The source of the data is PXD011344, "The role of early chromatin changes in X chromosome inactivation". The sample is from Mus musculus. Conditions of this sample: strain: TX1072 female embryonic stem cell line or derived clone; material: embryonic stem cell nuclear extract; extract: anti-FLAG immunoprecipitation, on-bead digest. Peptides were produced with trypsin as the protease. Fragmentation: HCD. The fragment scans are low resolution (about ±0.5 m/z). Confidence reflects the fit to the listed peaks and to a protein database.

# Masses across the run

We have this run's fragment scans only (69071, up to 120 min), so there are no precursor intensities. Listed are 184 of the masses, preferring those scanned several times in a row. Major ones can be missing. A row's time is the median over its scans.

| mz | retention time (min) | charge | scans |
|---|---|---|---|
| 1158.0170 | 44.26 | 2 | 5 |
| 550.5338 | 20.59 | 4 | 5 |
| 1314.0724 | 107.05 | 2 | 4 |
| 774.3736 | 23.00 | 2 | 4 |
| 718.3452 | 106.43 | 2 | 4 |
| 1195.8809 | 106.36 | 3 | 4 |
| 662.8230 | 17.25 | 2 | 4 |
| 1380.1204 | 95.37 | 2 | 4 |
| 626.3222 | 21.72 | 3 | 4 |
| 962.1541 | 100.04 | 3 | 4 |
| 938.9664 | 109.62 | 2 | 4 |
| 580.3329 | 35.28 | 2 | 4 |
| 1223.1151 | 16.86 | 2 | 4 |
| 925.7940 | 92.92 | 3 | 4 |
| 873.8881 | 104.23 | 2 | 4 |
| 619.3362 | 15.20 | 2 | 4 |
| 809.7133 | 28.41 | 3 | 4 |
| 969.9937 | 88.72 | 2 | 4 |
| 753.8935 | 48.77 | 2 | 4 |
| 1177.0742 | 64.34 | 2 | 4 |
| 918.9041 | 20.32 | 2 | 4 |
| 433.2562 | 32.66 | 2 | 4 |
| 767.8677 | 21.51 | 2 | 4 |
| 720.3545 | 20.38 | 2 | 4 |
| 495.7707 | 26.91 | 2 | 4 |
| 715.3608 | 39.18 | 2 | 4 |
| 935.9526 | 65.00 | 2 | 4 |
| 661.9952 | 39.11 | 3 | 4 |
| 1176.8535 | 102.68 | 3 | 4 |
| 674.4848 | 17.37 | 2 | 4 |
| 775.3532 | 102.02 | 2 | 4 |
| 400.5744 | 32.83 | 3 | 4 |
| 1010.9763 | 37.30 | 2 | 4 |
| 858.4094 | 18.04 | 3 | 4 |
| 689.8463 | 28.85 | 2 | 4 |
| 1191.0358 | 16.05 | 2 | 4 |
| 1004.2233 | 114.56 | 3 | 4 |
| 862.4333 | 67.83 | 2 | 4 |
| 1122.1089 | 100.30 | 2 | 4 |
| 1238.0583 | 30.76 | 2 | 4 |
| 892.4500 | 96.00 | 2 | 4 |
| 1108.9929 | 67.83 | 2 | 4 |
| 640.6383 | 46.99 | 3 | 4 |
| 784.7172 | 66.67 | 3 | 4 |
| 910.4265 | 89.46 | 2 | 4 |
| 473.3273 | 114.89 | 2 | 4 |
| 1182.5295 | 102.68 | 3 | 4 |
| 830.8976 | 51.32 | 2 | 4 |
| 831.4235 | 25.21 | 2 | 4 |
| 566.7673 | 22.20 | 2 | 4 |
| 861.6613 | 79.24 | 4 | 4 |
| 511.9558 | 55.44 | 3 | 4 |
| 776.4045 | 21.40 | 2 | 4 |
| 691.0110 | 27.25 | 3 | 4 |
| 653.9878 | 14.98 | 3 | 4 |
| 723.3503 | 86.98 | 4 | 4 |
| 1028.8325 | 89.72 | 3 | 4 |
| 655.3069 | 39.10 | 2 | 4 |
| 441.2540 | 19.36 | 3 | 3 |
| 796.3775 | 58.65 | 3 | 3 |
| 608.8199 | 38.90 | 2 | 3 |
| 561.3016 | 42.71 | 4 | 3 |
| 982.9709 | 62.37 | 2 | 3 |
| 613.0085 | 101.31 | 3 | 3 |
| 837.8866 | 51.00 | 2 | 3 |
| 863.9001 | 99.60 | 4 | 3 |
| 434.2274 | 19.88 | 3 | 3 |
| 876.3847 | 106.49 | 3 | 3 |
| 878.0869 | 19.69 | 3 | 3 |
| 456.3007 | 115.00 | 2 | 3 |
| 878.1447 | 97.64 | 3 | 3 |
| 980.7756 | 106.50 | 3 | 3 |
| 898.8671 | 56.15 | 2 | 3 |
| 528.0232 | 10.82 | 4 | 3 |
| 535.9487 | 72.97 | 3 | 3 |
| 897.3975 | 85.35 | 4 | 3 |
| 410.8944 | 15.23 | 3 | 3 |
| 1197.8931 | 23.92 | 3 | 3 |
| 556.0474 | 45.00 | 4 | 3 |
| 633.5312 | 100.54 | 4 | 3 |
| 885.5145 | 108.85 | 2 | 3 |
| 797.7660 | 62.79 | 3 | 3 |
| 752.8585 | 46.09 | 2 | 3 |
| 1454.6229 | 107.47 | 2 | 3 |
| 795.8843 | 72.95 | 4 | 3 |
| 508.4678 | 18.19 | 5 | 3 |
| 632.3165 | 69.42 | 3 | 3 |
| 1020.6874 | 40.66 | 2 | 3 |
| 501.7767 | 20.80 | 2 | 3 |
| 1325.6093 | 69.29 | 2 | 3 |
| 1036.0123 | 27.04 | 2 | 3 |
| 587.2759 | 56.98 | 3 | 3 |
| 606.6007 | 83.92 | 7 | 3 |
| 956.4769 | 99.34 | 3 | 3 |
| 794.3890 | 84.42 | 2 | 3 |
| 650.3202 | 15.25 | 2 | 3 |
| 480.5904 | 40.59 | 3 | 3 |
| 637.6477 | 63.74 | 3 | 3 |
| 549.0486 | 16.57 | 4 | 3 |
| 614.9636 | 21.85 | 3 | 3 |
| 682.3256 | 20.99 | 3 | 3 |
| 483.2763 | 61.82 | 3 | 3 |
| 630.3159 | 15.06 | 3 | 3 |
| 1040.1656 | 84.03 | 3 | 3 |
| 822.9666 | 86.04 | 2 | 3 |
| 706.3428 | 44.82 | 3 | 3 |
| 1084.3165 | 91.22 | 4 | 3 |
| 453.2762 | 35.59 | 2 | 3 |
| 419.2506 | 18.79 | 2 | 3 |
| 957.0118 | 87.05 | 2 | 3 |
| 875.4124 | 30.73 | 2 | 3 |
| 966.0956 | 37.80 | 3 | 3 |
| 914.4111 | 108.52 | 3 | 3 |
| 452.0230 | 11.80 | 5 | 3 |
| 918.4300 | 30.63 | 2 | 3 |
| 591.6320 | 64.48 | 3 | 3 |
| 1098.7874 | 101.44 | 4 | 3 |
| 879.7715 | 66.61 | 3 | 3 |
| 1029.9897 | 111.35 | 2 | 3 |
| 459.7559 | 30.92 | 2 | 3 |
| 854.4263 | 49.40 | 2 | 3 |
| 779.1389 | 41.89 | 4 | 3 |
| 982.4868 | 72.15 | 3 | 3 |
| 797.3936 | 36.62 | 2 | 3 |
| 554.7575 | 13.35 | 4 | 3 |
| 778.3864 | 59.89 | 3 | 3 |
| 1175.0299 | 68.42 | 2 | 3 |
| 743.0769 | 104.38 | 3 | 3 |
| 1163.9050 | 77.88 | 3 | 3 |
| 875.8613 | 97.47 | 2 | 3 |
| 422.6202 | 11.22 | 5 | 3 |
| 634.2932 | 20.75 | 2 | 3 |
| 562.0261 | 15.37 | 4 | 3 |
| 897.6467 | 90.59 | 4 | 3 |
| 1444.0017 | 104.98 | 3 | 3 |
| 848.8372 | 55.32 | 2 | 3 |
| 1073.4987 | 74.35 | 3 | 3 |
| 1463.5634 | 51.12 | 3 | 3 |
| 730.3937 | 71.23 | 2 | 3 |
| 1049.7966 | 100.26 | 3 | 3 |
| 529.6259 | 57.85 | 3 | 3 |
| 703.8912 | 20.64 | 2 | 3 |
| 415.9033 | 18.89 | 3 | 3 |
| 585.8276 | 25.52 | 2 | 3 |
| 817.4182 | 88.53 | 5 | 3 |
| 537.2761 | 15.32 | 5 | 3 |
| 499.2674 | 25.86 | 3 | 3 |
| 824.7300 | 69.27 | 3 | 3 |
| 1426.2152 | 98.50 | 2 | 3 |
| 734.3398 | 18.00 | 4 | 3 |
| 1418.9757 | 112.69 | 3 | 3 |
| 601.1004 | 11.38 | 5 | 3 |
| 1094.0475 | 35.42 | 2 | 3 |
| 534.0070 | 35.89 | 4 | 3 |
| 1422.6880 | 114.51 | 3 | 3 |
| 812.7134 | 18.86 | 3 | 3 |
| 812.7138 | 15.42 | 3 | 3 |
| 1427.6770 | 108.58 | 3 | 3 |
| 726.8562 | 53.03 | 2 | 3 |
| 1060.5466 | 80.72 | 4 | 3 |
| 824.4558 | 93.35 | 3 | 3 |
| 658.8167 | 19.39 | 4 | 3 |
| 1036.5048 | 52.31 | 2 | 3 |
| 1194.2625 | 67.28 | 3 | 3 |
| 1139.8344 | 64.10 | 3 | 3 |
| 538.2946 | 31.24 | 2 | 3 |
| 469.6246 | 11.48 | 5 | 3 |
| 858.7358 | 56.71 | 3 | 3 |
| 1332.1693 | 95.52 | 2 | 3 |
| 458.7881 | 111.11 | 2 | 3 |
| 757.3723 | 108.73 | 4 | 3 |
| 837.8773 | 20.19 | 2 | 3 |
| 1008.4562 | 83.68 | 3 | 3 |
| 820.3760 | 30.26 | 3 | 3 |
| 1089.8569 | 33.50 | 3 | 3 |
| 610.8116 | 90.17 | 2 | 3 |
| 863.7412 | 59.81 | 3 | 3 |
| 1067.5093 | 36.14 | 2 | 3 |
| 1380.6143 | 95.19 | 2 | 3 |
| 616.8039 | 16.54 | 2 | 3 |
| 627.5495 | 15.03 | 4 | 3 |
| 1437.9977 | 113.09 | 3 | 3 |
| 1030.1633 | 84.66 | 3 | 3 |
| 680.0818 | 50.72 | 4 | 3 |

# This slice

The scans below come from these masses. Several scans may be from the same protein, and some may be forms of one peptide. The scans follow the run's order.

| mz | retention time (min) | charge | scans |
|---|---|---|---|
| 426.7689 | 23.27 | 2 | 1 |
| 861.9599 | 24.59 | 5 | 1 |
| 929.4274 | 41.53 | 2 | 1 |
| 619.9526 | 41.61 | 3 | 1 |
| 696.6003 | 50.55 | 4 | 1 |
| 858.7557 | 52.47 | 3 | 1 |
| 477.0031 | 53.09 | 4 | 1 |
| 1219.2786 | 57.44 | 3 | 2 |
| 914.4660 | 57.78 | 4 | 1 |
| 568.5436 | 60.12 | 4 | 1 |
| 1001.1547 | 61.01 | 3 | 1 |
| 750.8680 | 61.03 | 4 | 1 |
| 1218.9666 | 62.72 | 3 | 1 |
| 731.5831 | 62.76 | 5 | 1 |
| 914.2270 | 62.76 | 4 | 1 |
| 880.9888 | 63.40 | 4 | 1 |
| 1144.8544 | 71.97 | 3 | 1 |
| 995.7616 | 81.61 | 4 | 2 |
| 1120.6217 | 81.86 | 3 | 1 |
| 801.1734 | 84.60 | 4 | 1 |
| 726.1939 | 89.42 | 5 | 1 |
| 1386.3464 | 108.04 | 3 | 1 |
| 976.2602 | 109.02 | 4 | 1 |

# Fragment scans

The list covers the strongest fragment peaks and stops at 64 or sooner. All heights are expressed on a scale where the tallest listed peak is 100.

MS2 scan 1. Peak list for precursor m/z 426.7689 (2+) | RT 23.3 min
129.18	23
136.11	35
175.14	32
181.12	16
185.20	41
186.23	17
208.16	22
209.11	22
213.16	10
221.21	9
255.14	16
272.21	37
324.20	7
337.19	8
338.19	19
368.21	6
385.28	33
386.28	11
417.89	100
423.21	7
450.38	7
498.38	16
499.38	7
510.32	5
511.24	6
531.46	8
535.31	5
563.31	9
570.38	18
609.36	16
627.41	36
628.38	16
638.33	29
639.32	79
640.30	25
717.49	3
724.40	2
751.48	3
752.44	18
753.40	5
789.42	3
Best hit: KPEIIPR [confident]
Assigned peaks: 417.89 p-H2O++ | 272.21 y2 | 627.41 y5 | 385.28 y3 | 175.14 y1 | 208.16 b2-H2O | 338.19 b3-NH3 | 609.36 y5-H2O | 255.14 y2-NH3 | 628.38 y5 isotope | 498.38 y4 | 386.28 y3 isotope | 563.31 b5-H2O | 337.19 b3-H2O | 450.38 b4-H2O | 368.21 y3-NH3 | 724.40 y6

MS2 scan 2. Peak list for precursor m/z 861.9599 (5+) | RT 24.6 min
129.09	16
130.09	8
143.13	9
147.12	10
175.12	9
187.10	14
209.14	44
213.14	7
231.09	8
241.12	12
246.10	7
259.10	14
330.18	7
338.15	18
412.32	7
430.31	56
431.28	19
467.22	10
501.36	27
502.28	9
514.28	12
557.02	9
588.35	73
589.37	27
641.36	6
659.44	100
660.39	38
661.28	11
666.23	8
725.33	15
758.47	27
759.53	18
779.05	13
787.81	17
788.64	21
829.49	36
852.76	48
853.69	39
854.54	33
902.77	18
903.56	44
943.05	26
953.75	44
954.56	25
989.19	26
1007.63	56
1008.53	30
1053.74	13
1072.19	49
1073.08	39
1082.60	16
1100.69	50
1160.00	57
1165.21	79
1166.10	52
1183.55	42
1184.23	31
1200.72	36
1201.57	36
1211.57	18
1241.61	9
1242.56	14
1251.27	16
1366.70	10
Best hit: AHEEEEEEEEENRDEEEGEATTEEDDKEEAVASAPSVK with an M+1 precursor [tentative]; AHEEEEEEEEEN[Deamidated]RDEEEGEATTEEDDKEEAVASAPSVK [doubtful]
A deamidated peptide is hard to tell from a heavier isotope of the unmodified one.
Assigned peaks (best match): 659.44 y7 | 1165.21 b19++ | 588.35 y6 | 430.31 y4 | 1007.63 b16++ | 1100.69 b18++ | 1072.19 b17++ | 209.14 b2 | 1183.55 b30+++ | 660.39 y7 isotope | 1200.72 b20++ | 829.49 y9 | 501.36 y5 | 589.37 y6 isotope | 758.47 y8 | 989.19 y19++ | 943.05 b15++ | 431.28 y4 isotope | 338.15 b3 | 129.09 y1-H2O | 1251.27 b21++ | 725.33 b6 | 1053.74 y20++ | 467.22 b4 | 147.12 y1 | 1241.61 b10 | 502.28 y5 isotope | 557.02 b9++ | 666.23 y13++ | 246.10 y2 | 330.18 y7++ | 412.32 y4-H2O | 641.36 y7-H2O

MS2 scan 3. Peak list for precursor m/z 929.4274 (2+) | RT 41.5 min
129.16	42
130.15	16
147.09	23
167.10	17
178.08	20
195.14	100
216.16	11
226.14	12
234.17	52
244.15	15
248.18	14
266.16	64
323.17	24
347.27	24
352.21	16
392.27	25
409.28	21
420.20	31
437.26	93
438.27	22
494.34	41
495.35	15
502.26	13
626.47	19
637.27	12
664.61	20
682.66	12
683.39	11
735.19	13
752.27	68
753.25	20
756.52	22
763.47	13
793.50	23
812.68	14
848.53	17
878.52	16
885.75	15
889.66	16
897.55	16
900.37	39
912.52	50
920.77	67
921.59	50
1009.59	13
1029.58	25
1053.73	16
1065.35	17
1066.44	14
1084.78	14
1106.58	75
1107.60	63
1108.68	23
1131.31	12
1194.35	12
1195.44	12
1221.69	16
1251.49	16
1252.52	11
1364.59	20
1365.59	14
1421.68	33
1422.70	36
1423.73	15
Best hit: GHAGNPCDPTDEGIFISK [confident]
Assigned peaks: 195.14 b2 | 437.26 b5 | 1106.58 y10 | 752.27 b8 | 920.77 p-H2O++ | 266.16 b3 | 1107.60 y10 isotope | 234.17 y2 | 129.16 y1-H2O | 494.34 y4 | 1422.70 y13 isotope | 1421.68 y13 | 420.20 b5-NH3 | 323.17 b4 | 347.27 y3 | 147.09 y1 | 793.50 y7 | 438.27 b5 isotope | 756.52 b15++ | 409.28 a5 | 753.25 b8 isotope | 1364.59 b14 | 626.47 b13++ | 167.10 a2 | 1065.35 b11 | 1221.69 y11 | 1251.49 b13 | 495.35 y4 isotope | 248.18 b3-H2O | 1066.44 b11 isotope | 1365.59 b14 isotope | 1009.59 y9 | 735.19 b8-NH3 | 1194.35 b12 | 637.27 b7 | 1195.44 b12 isotope | 1252.52 b13 isotope | 216.16 y2-H2O

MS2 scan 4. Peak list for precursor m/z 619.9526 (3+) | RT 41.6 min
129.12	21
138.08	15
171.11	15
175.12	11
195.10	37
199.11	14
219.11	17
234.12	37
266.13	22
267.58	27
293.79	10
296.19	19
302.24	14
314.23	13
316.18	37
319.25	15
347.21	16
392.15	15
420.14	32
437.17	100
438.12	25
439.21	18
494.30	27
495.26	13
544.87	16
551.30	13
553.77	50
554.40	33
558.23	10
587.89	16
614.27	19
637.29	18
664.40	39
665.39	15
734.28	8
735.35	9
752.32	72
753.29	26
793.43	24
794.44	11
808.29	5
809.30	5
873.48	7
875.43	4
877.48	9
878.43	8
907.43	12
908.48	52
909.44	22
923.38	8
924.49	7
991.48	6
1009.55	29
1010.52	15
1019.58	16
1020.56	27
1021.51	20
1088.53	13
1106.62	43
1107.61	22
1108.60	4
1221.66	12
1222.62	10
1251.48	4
Same neutral mass as scan 3, at another charge and at about the same time. The peaks in common include that scan's b13, y2, y3, y4, y7, y9, y10 and y11.
Best hit: GHAGNPCDPTDEGIFISK [confident]
Assigned peaks: 437.17 b5 | 752.32 b8 | 908.48 y8 | 553.77 y10++ | 1106.62 y10 | 664.40 y6 | 195.10 b2 | 234.12 y2 | 420.14 b5-NH3 | 1009.55 y9 | 267.58 b6++ | 494.30 y4 | 753.29 b8 isotope | 438.12 b5 isotope | 793.43 y7 | 909.44 y8 isotope | 1107.61 y10 isotope | 266.13 b3 | 129.12 y1-H2O | 614.27 p-H2O+++ | 637.29 b7 | 219.11 b5++ | 347.21 y3 | 544.87 y10-H2O++ | 665.39 y6 isotope | 319.25 b7++ | 1010.52 y9 isotope | 1088.53 y10-H2O | 1221.66 y11 | 794.44 y7 isotope | 1222.62 y11 isotope | 735.35 b8-NH3 | 734.28 b8-H2O | 991.48 y9-H2O | 1251.48 b13

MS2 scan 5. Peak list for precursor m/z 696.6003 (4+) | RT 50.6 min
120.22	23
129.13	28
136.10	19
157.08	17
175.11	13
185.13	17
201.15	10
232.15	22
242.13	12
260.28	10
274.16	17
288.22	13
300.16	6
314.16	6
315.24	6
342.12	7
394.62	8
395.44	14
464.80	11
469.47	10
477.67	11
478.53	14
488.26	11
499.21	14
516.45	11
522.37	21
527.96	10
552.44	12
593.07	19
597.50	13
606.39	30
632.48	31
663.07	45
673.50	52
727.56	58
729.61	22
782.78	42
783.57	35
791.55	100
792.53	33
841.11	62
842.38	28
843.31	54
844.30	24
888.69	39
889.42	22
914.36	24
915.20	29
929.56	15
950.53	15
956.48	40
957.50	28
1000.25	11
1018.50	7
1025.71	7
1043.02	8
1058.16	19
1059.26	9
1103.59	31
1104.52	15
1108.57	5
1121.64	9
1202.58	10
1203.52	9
Best hit: SENRGELGIFVQEIQEGSVAHRDGR [confident]
Assigned peaks: 791.55 y14++ | 841.11 y15++ | 727.56 y13++ | 843.31 b8 | 663.07 y12++ | 956.48 b9 | 1103.59 b10 | 606.39 y11++ | 957.50 b9 isotope | 914.36 y16++ | 844.30 b8 isotope | 120.22 immonium F | 232.15 y2 | 157.08 y1-H2O | 1104.52 b10 isotope | 175.11 y1 | 552.44 b10++ | 527.96 y14+++ | 1202.58 b11 | 1203.52 b11 isotope | 314.16 b3-NH3

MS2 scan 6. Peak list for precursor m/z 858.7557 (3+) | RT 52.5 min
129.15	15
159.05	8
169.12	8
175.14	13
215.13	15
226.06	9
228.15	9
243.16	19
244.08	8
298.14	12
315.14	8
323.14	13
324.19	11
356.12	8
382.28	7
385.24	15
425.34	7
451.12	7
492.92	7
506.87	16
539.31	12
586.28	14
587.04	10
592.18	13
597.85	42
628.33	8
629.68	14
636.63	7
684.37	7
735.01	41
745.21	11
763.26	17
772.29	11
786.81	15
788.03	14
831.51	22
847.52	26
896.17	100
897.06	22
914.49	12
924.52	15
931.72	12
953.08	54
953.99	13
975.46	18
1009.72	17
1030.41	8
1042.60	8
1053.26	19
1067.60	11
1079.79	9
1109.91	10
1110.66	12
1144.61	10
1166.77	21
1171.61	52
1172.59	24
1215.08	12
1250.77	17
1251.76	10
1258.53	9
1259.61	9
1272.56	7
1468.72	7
Best hit: ELLNSLGGESSGGTTPVGSFHTEAAR [confident]
Assigned peaks: 896.17 y18++ | 953.08 y20++ | 1171.61 y11 | 597.85 y18+++ | 1172.59 y11 isotope | 831.51 y7 or y17++ | 1166.77 y24++ | 243.16 b2 | 1053.26 y22++ | 975.46 y9 | 1009.72 y21++ | 215.13 a2 | 924.52 y19++ | 586.28 y11++ | 175.14 y1 | 539.31 b5-H2O | 1144.61 b12 | 1109.91 y23++ | 228.15 y2-H2O | 356.12 b3 | 159.05 y3++ | 1272.56 y12 | 684.37 y6

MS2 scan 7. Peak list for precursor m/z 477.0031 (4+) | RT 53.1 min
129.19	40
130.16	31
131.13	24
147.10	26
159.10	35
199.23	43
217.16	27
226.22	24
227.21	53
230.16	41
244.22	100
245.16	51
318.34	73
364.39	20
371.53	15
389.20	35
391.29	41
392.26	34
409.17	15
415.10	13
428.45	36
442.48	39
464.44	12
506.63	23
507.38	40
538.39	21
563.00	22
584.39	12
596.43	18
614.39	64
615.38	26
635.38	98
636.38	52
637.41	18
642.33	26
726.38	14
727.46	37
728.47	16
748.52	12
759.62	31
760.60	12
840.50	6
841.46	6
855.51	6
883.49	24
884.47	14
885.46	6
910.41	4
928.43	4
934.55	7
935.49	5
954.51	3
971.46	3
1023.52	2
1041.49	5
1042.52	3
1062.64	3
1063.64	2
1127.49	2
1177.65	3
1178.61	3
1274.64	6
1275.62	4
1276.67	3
Best hit: TQSAPDKDKWLPFFPK [confident]
Assigned peaks: 244.22 y2 | 635.38 y5 | 318.34 y5++ | 227.21 y2-NH3 | 636.38 y5 isotope | 230.16 b2 | 391.29 y3 | 129.19 y1-H2O | 159.10 immonium W | 759.62 y12++ | 147.10 y1 | 226.22 y2-H2O | 506.63 y12+++ | 538.39 y4 | 748.52 y6 | 934.55 y7 | 935.49 y7 isotope | 954.51 b9-NH3 | 971.46 b9 | 1062.64 y8 | 1177.65 y9 | 1063.64 y8 isotope

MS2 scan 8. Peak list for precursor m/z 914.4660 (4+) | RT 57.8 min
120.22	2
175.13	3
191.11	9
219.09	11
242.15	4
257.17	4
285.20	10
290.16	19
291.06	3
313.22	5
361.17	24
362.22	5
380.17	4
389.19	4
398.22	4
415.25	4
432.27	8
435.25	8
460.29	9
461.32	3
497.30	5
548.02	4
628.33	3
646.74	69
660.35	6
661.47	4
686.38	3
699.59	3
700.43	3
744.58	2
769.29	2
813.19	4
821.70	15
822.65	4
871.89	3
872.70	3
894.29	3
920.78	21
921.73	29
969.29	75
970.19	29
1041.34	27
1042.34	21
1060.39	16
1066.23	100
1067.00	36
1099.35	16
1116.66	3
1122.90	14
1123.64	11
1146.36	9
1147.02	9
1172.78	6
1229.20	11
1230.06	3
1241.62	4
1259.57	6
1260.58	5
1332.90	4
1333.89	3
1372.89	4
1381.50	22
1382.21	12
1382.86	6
Best hit: AFAAVPTVHPPENSATQPPTPGPAASPEQLSFRER [fairly confident]
Assigned peaks: 1066.23 y30+++ | 969.29 y18++ | 646.74 y18+++ | 361.17 b4 | 1381.50 y26++ | 920.78 y17++ | 290.16 b3 | 821.70 y15++ | 1122.90 y32+++ | 219.09 b2 | 460.29 y3 or b5 | 191.11 a2 | 1146.36 y33+++ | 432.27 a5 | 660.35 y11++ | 362.22 b4 isotope | 1332.90 y25++ | 871.89 y16++ | 175.13 y1 | 744.58 y13++ | 120.22 immonium F

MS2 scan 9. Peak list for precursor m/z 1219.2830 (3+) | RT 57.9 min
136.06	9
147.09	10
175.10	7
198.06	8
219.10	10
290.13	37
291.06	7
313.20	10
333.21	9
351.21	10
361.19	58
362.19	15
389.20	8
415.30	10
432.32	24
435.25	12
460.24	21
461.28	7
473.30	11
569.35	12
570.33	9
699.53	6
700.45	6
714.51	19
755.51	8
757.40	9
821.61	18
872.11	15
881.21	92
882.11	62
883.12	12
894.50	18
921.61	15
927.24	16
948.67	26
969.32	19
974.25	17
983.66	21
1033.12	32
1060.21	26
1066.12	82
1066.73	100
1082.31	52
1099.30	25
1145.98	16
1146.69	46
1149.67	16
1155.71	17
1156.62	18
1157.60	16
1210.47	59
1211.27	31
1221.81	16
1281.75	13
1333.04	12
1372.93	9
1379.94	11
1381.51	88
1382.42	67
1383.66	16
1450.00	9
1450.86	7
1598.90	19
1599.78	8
Best hit: AFAAVPTVHPPENSATQPPTPGPAASPEQLSFRER with an M+1 precursor [tentative]; AFAAVPTVHPPENSATQPPTPGPAASPEQ[Deamidated]LSFRER [doubtful]; AFAAVPTVHPPENSATQ[Deamidated]PPTPGPAASPEQLSFRER [doubtful]; AFAAVPTVHPPEN[Deamidated]SATQPPTPGPAASPEQLSFRER [doubtful]
Assigned peaks (best match): 1381.51 y26++ | 1066.12 y30+++ | 361.19 b4 | 1146.69 y33+++ | 290.13 b3 | 1033.12 y19++ | 460.24 y3 or b5 | 969.32 y18++ | 821.61 y15++ | 894.50 b9 | 362.19 b4 isotope | 872.11 y16++ | 1333.04 y25++ | 219.10 b2 | 1450.00 y27++ | 757.40 b8 | 333.21 a4 | 175.10 y1

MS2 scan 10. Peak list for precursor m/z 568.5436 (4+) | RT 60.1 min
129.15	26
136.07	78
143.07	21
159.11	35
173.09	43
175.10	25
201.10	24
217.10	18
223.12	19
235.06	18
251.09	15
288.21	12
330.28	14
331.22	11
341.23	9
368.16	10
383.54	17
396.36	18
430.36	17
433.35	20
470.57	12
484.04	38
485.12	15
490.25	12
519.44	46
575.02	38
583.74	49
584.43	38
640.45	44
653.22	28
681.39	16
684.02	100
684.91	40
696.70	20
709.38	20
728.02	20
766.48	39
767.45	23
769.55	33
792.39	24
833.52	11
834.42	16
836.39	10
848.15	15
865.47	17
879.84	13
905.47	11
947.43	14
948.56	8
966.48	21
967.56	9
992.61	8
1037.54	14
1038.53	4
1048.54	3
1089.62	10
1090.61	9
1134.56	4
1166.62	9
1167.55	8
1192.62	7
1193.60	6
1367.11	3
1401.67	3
Best hit: FSENSGLGISLEATVGHHFIR [confident]
Assigned peaks: 684.02 y12++ | 583.74 y10++ | 519.44 y9++ | 640.45 y11++ | 766.48 y6 | 484.04 y8++ | 575.02 y10-H2O++ | 653.22 b13++ | 175.10 y1 | 792.39 b8 | 767.45 y6 isotope | 966.48 y8 | 433.35 y7++ | 709.38 y5 | 235.06 b2 | 217.10 b2-H2O | 865.47 y7 | 1037.54 y9 | 288.21 y2 | 905.47 b9 | 368.16 b7++ | 1166.62 y10 | 967.56 y8 isotope | 992.61 b19++ or b10 | 1167.55 y10 isotope | 1038.53 y9 isotope

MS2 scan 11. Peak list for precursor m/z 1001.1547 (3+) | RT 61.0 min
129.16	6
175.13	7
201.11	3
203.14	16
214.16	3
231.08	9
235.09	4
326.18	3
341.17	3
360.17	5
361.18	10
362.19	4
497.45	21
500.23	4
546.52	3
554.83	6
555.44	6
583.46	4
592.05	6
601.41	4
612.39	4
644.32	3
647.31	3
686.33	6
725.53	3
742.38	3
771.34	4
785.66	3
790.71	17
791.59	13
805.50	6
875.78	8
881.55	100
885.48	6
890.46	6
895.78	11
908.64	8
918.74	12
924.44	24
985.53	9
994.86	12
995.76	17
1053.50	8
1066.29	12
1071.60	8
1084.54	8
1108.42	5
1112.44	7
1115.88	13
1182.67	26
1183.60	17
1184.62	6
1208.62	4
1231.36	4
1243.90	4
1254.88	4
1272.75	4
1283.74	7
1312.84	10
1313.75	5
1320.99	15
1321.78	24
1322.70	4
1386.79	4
Best hit: MVEPENAVTITPLRPEDDYSPREWR with an M+1 precursor [leaning]; MVEPENAVTITPLR[Deamidated]PEDDYSPREWR [doubtful]
Assigned peaks (best match): 881.55 y22+++ | 924.44 y23+++ | 497.45 y7++ | 995.76 b18-H2O++ | 203.14 a2 | 1320.99 b23++ or y22++ | 1115.88 y18++ | 1066.29 y17++ | 994.86 p-H2O+++ | 361.18 y2 | 231.08 b2 | 908.64 y14++ | 1084.54 b10 | 175.13 y1 | 554.83 y8++ | 360.17 b3 | 1108.42 y8 | 1272.75 y21++ | 612.39 y9++ | 771.34 b7

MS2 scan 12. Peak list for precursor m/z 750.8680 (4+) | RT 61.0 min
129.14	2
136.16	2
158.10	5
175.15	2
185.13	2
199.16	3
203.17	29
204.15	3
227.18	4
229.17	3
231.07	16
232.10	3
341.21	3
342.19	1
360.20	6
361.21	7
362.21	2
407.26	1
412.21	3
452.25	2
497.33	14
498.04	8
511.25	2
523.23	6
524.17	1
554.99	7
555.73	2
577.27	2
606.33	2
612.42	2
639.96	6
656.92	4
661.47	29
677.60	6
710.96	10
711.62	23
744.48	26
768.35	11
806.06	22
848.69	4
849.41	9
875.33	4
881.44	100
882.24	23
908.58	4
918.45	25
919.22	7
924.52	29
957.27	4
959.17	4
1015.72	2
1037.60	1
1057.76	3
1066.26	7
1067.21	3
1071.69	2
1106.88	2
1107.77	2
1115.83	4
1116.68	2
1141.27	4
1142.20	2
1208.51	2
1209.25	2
Best hit: MVEPENAVTITPLRPEDDYSPREWR [confident]
Assigned peaks: 881.44 y22+++ | 203.17 a2 | 924.52 y23+++ | 744.48 y18+++ | 806.06 y20+++ | 231.07 b2 | 497.33 y7++ | 361.21 y2 | 554.99 y8++ | 1066.26 y17++ | 360.20 b3 | 158.10 y1-NH3 | 908.58 y14++ | 959.17 y15++ | 1115.83 y18++ | 957.27 y24+++ | 1015.72 y16++ | 612.42 y9++ | 136.16 immonium Y | 362.21 y2 isotope

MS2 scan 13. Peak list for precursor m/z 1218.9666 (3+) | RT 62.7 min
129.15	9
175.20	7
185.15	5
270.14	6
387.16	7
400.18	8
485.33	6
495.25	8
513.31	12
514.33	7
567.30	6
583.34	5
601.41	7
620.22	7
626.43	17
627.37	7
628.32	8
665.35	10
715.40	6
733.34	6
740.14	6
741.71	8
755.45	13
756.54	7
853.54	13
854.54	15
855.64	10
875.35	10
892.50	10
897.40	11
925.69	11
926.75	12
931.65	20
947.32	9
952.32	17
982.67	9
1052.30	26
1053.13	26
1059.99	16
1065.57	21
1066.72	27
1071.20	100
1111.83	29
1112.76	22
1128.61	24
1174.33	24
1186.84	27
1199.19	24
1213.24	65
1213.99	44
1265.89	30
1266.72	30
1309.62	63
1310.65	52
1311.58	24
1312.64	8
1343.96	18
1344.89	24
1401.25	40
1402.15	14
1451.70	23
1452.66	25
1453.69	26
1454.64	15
Best hit: VGDKLLEVNGVALQDAEHHEAVEALRGAGAAVQ[Deamidated]MR [doubtful]; VGDKLLEVNGVALQDAEHHEAVEALRGAGAAVQMR with an M+1 precursor [doubtful]; VGDKLLEVN[Deamidated]GVALQDAEHHEAVEALRGAGAAVQMR [doubtful]
Assigned peaks (best match): 1213.24 p-H2O+++ | 1401.25 y27++ | 1265.89 y24++ | 1452.66 b28-H2O++ | 1174.33 y22++ | 1128.61 y32+++ | 952.32 y18++ | 626.43 b6 | 854.54 b8 | 755.45 b7 | 513.31 b5 | 855.64 b8 isotope | 129.15 a2 | 400.18 b4 | 495.25 b5-H2O | 627.37 b6 isotope | 175.20 y1 | 756.54 b7 isotope | 601.41 y12++ | 733.34 y7

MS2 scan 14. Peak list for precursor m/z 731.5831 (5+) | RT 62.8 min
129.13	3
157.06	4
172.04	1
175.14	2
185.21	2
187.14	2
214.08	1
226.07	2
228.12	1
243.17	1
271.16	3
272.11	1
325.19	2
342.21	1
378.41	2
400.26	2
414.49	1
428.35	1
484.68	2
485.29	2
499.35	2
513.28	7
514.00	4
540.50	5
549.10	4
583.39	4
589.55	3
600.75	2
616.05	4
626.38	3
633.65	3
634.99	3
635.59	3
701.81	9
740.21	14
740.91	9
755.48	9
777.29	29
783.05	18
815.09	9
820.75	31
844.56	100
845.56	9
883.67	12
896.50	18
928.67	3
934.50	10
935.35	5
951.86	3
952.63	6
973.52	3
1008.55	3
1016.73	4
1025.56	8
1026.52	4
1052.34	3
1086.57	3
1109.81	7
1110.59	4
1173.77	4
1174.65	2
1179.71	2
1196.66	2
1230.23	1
Best hit: VGDKLLEVNGVALQDAEHHEAVEALRGAGAAVQMR [confident]
Assigned peaks: 844.56 y24+++ | 820.75 y23+++ | 783.05 y22+++ | 896.50 y26+++ | 740.21 y21+++ | 883.67 y17++ | 934.50 y27+++ | 755.48 b7 | 701.81 y20+++ | 815.09 y16++ | 1025.56 b10 | 513.28 b5 | 1109.81 y21++ | 1026.52 b10 isotope | 1173.77 y22++ | 626.38 b6 | 129.13 a2 | 1052.34 y20++ | 1008.55 b10-NH3 | 378.41 b7++

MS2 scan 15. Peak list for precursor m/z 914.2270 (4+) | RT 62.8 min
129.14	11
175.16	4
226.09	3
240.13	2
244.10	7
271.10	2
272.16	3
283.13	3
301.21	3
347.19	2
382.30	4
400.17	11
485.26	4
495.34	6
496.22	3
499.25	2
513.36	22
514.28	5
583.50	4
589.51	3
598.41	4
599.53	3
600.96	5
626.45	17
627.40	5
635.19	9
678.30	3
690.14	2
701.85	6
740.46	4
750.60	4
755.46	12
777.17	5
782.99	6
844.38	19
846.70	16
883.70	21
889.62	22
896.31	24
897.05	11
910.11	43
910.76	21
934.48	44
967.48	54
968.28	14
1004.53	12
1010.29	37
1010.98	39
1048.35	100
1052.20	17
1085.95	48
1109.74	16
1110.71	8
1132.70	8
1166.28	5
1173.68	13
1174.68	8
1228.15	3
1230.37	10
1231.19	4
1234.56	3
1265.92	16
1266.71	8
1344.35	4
The same neutral mass as scan 14, at another charge and at about the same time. The peaks in common include that scan's b7, y17++, y20++, y21++, y22++, y24+++, y26+++ and y27+++.
Best hit: VGDKLLEVNGVALQDAEHHEAVEALRGAGAAVQMR [confident]
Assigned peaks: 1048.35 y30+++ | 967.48 y28+++ | 1085.95 y31+++ | 934.48 y27+++ | 910.11 p-H2O++++ | 1010.29 y29+++ | 896.31 y26+++ | 513.36 b5 | 883.70 y17++ | 844.38 y24+++ | 626.45 b6 | 1052.20 y20++ | 1109.74 y21++ | 1265.92 y24++ | 1173.68 y22++ | 1004.53 b19-H2O++ or y29-H2O+++ | 755.46 b7 | 400.17 b4 | 129.14 a2 | 1230.37 y23++ | 635.19 y18+++ | 244.10 a3 | 495.34 b5-H2O | 600.96 y12++ | 627.40 b6 isotope | 514.28 b5 isotope | 750.60 y15++ | 175.16 y1 | 382.30 b4-H2O | 272.16 b3

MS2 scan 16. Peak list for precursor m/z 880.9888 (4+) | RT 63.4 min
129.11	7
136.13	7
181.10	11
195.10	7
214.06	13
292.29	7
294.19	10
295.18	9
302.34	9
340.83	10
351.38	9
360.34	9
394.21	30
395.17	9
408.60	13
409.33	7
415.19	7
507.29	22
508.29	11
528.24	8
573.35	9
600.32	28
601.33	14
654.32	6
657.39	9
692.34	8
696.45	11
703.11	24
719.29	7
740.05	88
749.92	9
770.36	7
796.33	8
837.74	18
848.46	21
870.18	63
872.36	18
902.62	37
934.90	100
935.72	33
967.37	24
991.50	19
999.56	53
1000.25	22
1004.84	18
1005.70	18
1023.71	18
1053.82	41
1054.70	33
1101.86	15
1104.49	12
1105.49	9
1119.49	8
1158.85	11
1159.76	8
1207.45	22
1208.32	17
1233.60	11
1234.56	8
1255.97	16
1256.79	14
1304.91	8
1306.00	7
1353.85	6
Best hit: VNPTIPPPPPPPPLPPPQHITGPKPLQDPEVQ[Deamidated]K [tentative]; VNPTIPPPPPPPPLPPPQHITGPKPLQ[Deamidated]DPEVQK [doubtful]; VNPTIPPPPPPPPLPPPQHITGPKPLQDPEVQK with an M+1 precursor [doubtful]
Assigned peaks (best match): 934.90 y26+++ | 870.18 y24+++ | 999.56 y28+++ | 1053.82 y19++ | 902.62 y25+++ | 394.21 b4-H2O | 967.37 y27+++ | 703.11 y19+++ | 507.29 b5-H2O | 1005.70 y18++ | 214.06 b2 | 294.19 b3-NH3 | 360.34 b7++ | 395.17 b4-H2O isotope | 1304.91 y24++ | 528.24 y9++ | 129.11 y1-H2O

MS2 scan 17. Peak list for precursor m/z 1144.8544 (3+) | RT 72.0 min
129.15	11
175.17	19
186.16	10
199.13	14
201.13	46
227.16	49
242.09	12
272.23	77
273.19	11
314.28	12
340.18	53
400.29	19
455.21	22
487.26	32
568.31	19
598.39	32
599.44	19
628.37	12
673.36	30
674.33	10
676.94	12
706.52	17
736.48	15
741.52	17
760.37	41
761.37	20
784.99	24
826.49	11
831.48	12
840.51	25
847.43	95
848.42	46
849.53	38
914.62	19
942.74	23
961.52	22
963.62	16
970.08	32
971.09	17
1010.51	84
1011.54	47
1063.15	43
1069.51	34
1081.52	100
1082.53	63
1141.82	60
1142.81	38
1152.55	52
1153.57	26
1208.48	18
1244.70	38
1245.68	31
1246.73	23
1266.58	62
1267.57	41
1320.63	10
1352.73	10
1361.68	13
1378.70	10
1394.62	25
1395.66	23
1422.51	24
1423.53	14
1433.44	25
Best hit: DIPELPEREEGEGEESELQNAAYSSWSQPR [confident]
Assigned peaks: 1081.52 y9 | 847.43 y7 | 1010.51 y8 | 272.23 y2 | 1082.53 y9 isotope | 1266.58 y11 | 1152.55 y10 | 1011.54 y8 isotope | 848.42 y7 isotope | 201.13 a2 | 1267.57 y11 isotope | 760.37 y6 | 487.26 y4 | 673.36 y5 | 1153.57 y10 isotope | 1394.62 y12 or b12 | 1433.44 y25++ | 455.21 b4 | 761.37 y6 isotope | 175.17 y1 | 400.29 y3 | 568.31 b5 | 1208.48 b10 | 963.62 b17++ | 674.33 y5 isotope

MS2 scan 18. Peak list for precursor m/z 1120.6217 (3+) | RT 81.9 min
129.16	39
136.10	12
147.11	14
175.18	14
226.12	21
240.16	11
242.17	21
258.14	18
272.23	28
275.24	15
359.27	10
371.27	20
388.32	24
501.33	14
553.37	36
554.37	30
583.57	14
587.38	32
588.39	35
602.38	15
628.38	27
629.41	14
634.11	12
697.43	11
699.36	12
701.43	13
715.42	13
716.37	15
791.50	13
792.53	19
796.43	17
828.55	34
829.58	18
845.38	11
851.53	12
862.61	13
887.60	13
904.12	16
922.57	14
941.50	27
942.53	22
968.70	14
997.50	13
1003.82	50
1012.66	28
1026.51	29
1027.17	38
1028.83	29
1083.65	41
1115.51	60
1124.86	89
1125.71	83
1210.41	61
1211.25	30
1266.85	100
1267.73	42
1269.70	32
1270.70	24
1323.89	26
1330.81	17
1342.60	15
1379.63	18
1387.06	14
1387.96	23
Best hit: LKETDQILAINGQVLDQTITHQQAISILQK [confident]
Assigned peaks: 1266.85 y11 or y23++ | 1210.41 y22++ | 129.16 y1-H2O | 588.39 y5 | 828.55 b7 | 587.38 b5 | 1012.66 b9 | 941.50 b8 | 388.32 y3 | 242.17 b2 | 371.27 b3 | 829.58 b7 isotope | 275.24 y2 | 1387.06 b25++ | 583.57 y10++ | 968.70 y17++ | 147.11 y1 | 501.33 y4 | 997.50 y27+++ | 862.61 y15++ | 701.43 y6 | 715.42 b6 | 634.11 y11++ | 697.43 b6-H2O

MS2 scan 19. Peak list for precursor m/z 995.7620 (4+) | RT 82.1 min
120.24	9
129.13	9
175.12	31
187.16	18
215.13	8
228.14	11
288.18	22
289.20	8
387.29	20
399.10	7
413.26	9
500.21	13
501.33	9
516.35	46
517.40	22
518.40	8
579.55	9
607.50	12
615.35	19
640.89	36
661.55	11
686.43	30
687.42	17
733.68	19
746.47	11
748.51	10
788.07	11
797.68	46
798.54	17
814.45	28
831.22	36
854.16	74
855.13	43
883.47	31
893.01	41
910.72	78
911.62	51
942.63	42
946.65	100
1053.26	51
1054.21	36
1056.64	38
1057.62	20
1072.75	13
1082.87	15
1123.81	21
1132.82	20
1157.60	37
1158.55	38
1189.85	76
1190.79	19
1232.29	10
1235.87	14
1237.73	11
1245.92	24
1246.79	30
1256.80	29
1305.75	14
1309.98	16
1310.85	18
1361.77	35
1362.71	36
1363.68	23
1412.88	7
Best hit: SSAVEHDGRIQ[Deamidated]IGDQIIAVDGTNLQGFTNQQAVEVLR [tentative]; SSAVEHDGRIQIGDQ[Deamidated]IIAVDGTNLQGFTNQQAVEVLR [doubtful]; SSAVEHDGRIQIGDQIIAVDGTNLQGFTNQQAVEVLR with an M+1 precursor [doubtful]
Assigned peaks (best match): 946.65 b18++ | 1189.85 b23++ | 516.35 y4 | 942.63 y8 | 893.01 b26+++ | 1056.64 y9 | 1157.60 y10 | 1362.71 y12 isotope | 831.22 b24+++ | 1361.77 y12 | 175.12 y1 or b2 | 686.43 y6 | 814.45 y7 | 1245.92 y34+++ or b24++ | 288.18 y2 | 1123.81 b22-H2O++ | 387.29 y3 | 1132.82 b22++ | 1057.62 y9 isotope | 615.35 y5 | 687.42 y6 isotope | 1309.98 b25++ | 228.14 b3-H2O | 120.24 immonium F | 579.55 y10++

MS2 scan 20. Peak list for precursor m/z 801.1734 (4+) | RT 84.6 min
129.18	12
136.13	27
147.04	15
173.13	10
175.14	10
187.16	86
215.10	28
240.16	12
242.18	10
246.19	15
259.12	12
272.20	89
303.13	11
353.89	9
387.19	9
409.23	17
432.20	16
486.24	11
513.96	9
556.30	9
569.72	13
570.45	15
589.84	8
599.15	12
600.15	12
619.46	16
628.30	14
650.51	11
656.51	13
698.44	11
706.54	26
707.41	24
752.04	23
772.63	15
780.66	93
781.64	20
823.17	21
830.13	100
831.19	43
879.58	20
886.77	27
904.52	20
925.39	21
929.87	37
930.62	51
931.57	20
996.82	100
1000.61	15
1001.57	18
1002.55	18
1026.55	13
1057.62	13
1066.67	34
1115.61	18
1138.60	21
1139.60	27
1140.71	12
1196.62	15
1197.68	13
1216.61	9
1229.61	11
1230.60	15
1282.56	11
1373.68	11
Best hit: TITLDRGPDGLGFSIVGGYGSPHGDLPIYVK [confident]
Assigned peaks: 830.13 y16++ | 996.82 y29+++ | 780.66 y15++ | 187.16 a2 | 929.87 y18++ | 215.10 b2 | 886.77 y17++ or y26+++ | 136.13 immonium Y | 1139.60 b11 | 752.04 y14++ | 925.39 y27+++ | 1138.60 y10 | 904.52 y8 | 409.23 y3 | 619.46 y5 | 246.19 y2 | 147.04 y1 | 772.63 b15++ | 1196.62 b12 | 570.45 b11++ | 1026.55 b10 | 1197.68 b12 isotope | 599.15 b12++ | 1140.71 b11 isotope | 129.18 y1-H2O | 1282.56 y12 | 513.96 b10++

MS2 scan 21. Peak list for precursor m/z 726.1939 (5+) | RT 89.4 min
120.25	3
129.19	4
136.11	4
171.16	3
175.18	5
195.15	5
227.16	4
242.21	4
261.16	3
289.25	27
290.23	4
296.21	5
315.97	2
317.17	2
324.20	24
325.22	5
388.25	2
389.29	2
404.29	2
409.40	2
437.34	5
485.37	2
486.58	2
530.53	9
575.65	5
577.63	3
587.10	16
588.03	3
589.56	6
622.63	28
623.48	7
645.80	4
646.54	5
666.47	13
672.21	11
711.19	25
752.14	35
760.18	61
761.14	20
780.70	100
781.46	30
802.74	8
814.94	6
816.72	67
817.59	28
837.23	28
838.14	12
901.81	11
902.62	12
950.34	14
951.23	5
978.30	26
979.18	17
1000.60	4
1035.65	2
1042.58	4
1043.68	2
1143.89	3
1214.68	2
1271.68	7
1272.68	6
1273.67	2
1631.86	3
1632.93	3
Best hit: LTNLNVDRNHLEVLPPEIGGCVALSVLSLRDNR [confident]
Assigned peaks: 780.70 y15++ | 816.72 b14++ | 760.18 y6 or b13++ | 752.14 y14++ | 622.63 y11++ | 837.23 y16++ | 289.25 y2 | 978.30 b17++ | 587.10 y10++ | 950.34 y18++ | 666.47 y19+++ | 672.21 y12++ | 901.81 y17++ | 530.53 y9++ | 589.56 b10++ | 175.18 y1 | 437.34 y7++ | 645.80 b11++ | 1042.58 y9-NH3 | 1632.93 b14 isotope | 1631.86 b14 | 1043.68 y9-NH3 isotope | 404.29 y3

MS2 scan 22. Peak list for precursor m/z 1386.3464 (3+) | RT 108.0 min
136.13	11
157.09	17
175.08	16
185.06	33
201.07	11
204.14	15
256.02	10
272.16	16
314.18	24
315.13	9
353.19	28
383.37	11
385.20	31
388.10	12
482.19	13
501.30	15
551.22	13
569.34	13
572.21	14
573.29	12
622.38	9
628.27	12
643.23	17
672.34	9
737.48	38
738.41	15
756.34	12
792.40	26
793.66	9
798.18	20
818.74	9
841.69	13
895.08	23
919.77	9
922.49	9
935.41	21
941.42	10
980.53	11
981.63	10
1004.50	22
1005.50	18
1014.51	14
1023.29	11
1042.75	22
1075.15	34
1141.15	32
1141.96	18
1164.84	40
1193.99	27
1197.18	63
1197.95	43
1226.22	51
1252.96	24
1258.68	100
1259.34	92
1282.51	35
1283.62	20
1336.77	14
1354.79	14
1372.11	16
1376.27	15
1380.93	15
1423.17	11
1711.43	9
Best hit: LAEAPSPAPTPSPTPLEDFGLQTSASPGRLS[Phospho]PDFVEELR [leaning]; LAEAPSPAPTPSPTPLEDFGLQTSAS[Phospho]PGRLSPDFVEELR [doubtful]
The site of the modification is ambiguous.
Assigned peaks (best match): 1258.68 y35+++ | 1197.18 y33+++ | 1226.22 y34+++ | 1164.84 y32+++ | 737.48 b8 | 1282.51 b26++ | 1075.15 y29+++ | 185.06 b2 | 1141.15 y31+++ | 385.20 b4 | 1193.99 y21++ or b24-H2O++ | 792.40 y6 | 314.18 b3 | 1004.50 y8 | 1042.75 y19-H3PO4++ or y28+++ | 935.41 b10 | 1005.50 y8 isotope | 157.09 a2 or y1-H2O | 175.08 y1 | 1372.11 y24++ | 738.41 b8 isotope | 1014.51 b11-H2O | 569.34 b6 | 482.19 b5 | 841.69 y14++ | 628.27 y5-NH3

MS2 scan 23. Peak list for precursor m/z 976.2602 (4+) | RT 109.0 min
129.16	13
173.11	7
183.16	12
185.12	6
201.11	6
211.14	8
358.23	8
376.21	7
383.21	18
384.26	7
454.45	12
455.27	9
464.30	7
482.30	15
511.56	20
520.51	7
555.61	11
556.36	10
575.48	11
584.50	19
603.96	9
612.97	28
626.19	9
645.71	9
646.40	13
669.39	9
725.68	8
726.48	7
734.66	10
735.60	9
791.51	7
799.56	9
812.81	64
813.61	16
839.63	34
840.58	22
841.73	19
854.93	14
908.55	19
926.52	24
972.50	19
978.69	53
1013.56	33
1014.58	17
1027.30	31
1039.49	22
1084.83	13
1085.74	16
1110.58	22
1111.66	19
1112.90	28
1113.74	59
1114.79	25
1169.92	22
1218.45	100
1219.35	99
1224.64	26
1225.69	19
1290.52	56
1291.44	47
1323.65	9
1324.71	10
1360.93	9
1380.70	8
Best hit: KGPADSLGLSIAGGVGSPLGDVPIFIAMMHPNGVAAQTQK [confident]
Assigned peaks: 1218.45 y23++ | 812.81 y23+++ | 1290.52 y25++ | 839.63 b19++ | 1013.56 y10 | 1027.30 y19++ | 612.97 b14++ | 1112.90 y21++ | 1224.64 b14 | 926.52 b10 | 1110.58 b12 | 1169.92 y22++ | 1039.49 b11 | 584.50 b13++ | 1225.69 b14 isotope | 1111.66 b12 isotope | 908.55 b10-H2O | 1014.58 y10 isotope | 1084.83 y20++ | 646.40 y6 | 556.36 b6 | 734.66 b17++ | 1323.65 b15 | 669.39 b7 | 358.23 y3-H2O | 1380.70 b16 | 376.21 y3 | 520.51 b11++

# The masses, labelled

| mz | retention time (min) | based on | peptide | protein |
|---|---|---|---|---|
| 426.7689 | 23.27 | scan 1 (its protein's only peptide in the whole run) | KPEIIPR | Sh3d19 (rests on one peptide) |
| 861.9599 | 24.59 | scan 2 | AHEEEEEEEEENRDEEEGEATTEEDDKEEAVASAPSVK with an M+1 precursor (only a guess) | Scrib, if the peptide is right |
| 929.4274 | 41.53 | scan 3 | GHAGNPCDPTDEGIFISK | Scrib |
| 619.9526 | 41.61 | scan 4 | GHAGNPCDPTDEGIFISK | Scrib |
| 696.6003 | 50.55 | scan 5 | SENRGELGIFVQEIQEGSVAHRDGR | Mpdz |
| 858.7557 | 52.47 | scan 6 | ELLNSLGGESSGGTTPVGSFHTEAAR | Arhgef11 |
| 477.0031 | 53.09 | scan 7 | TQSAPDKDKWLPFFPK | Arhgef11 |
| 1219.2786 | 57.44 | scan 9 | AFAAVPTVHPPENSATQPPTPGPAASPEQLSFRER with an M+1 precursor (uncertain) | Scrib, if the peptide is right |
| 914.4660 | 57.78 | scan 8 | AFAAVPTVHPPENSATQPPTPGPAASPEQLSFRER | Scrib |
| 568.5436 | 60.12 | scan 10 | FSENSGLGISLEATVGHHFIR | Mpdz |
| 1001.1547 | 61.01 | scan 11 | MVEPENAVTITPLRPEDDYSPREWR with an M+1 precursor (modification uncertain) | Scrib |
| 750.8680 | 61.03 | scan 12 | MVEPENAVTITPLRPEDDYSPREWR | Scrib |
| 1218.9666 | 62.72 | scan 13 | VGDKLLEVNGVALQDAEHHEAVEALRGAGAAVQ[Deamidated]MR (modification uncertain) | Scrib |
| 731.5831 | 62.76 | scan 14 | VGDKLLEVNGVALQDAEHHEAVEALRGAGAAVQMR | Scrib |
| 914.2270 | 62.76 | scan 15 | VGDKLLEVNGVALQDAEHHEAVEALRGAGAAVQMR | Scrib |
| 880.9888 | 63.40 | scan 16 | VNPTIPPPPPPPPLPPPQHITGPKPLQDPEVQ[Deamidated]K (modification uncertain) | a variant or close relative of Arhgef11 |
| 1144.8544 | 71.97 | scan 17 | DIPELPEREEGEGEESELQNAAYSSWSQPR | Mpdz |
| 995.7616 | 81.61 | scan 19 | SSAVEHDGRIQ[Deamidated]IGDQIIAVDGTNLQGFTNQQAVEVLR (only a guess) | Mpdz, if the peptide is right |
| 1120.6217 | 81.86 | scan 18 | LKETDQILAINGQVLDQTITHQQAISILQK | Mpdz |
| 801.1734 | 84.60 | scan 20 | TITLDRGPDGLGFSIVGGYGSPHGDLPIYVK | Mpdz |
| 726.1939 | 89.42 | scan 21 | LTNLNVDRNHLEVLPPEIGGCVALSVLSLRDNR | Scrib |
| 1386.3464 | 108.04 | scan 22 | LAEAPSPAPTPSPTPLEDFGLQTSASPGRLS[Phospho]PDFVEELR (site uncertain) | a variant or close relative of Scrib |
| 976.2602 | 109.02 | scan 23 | KGPADSLGLSIAGGVGSPLGDVPIFIAMMHPNGVAAQTQK | Mpdz |

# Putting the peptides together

- Scans 3, 4, 8, 11, 12, 13, 14, 15, 21 and 22: 6 peptides of Protein scribble homolog (Scrib, Q80U72) or of its close relatives. Scans 2 and 9 may belong here too.
- Scans 5, 10, 17, 18, 20 and 23: 6 peptides of Multiple PDZ domain protein (Mpdz, Q8VBX6). These scans cover residues 158-212, 552-572, 1109-1138, 1852-1891 and 1972-2002 of its 2055 residues. Scan 19 may belong here too.
- Scans 6, 7 and 16: 3 peptides of Rho guanine nucleotide exchange factor 11 (Arhgef11, Q68FM7) or of its close relatives.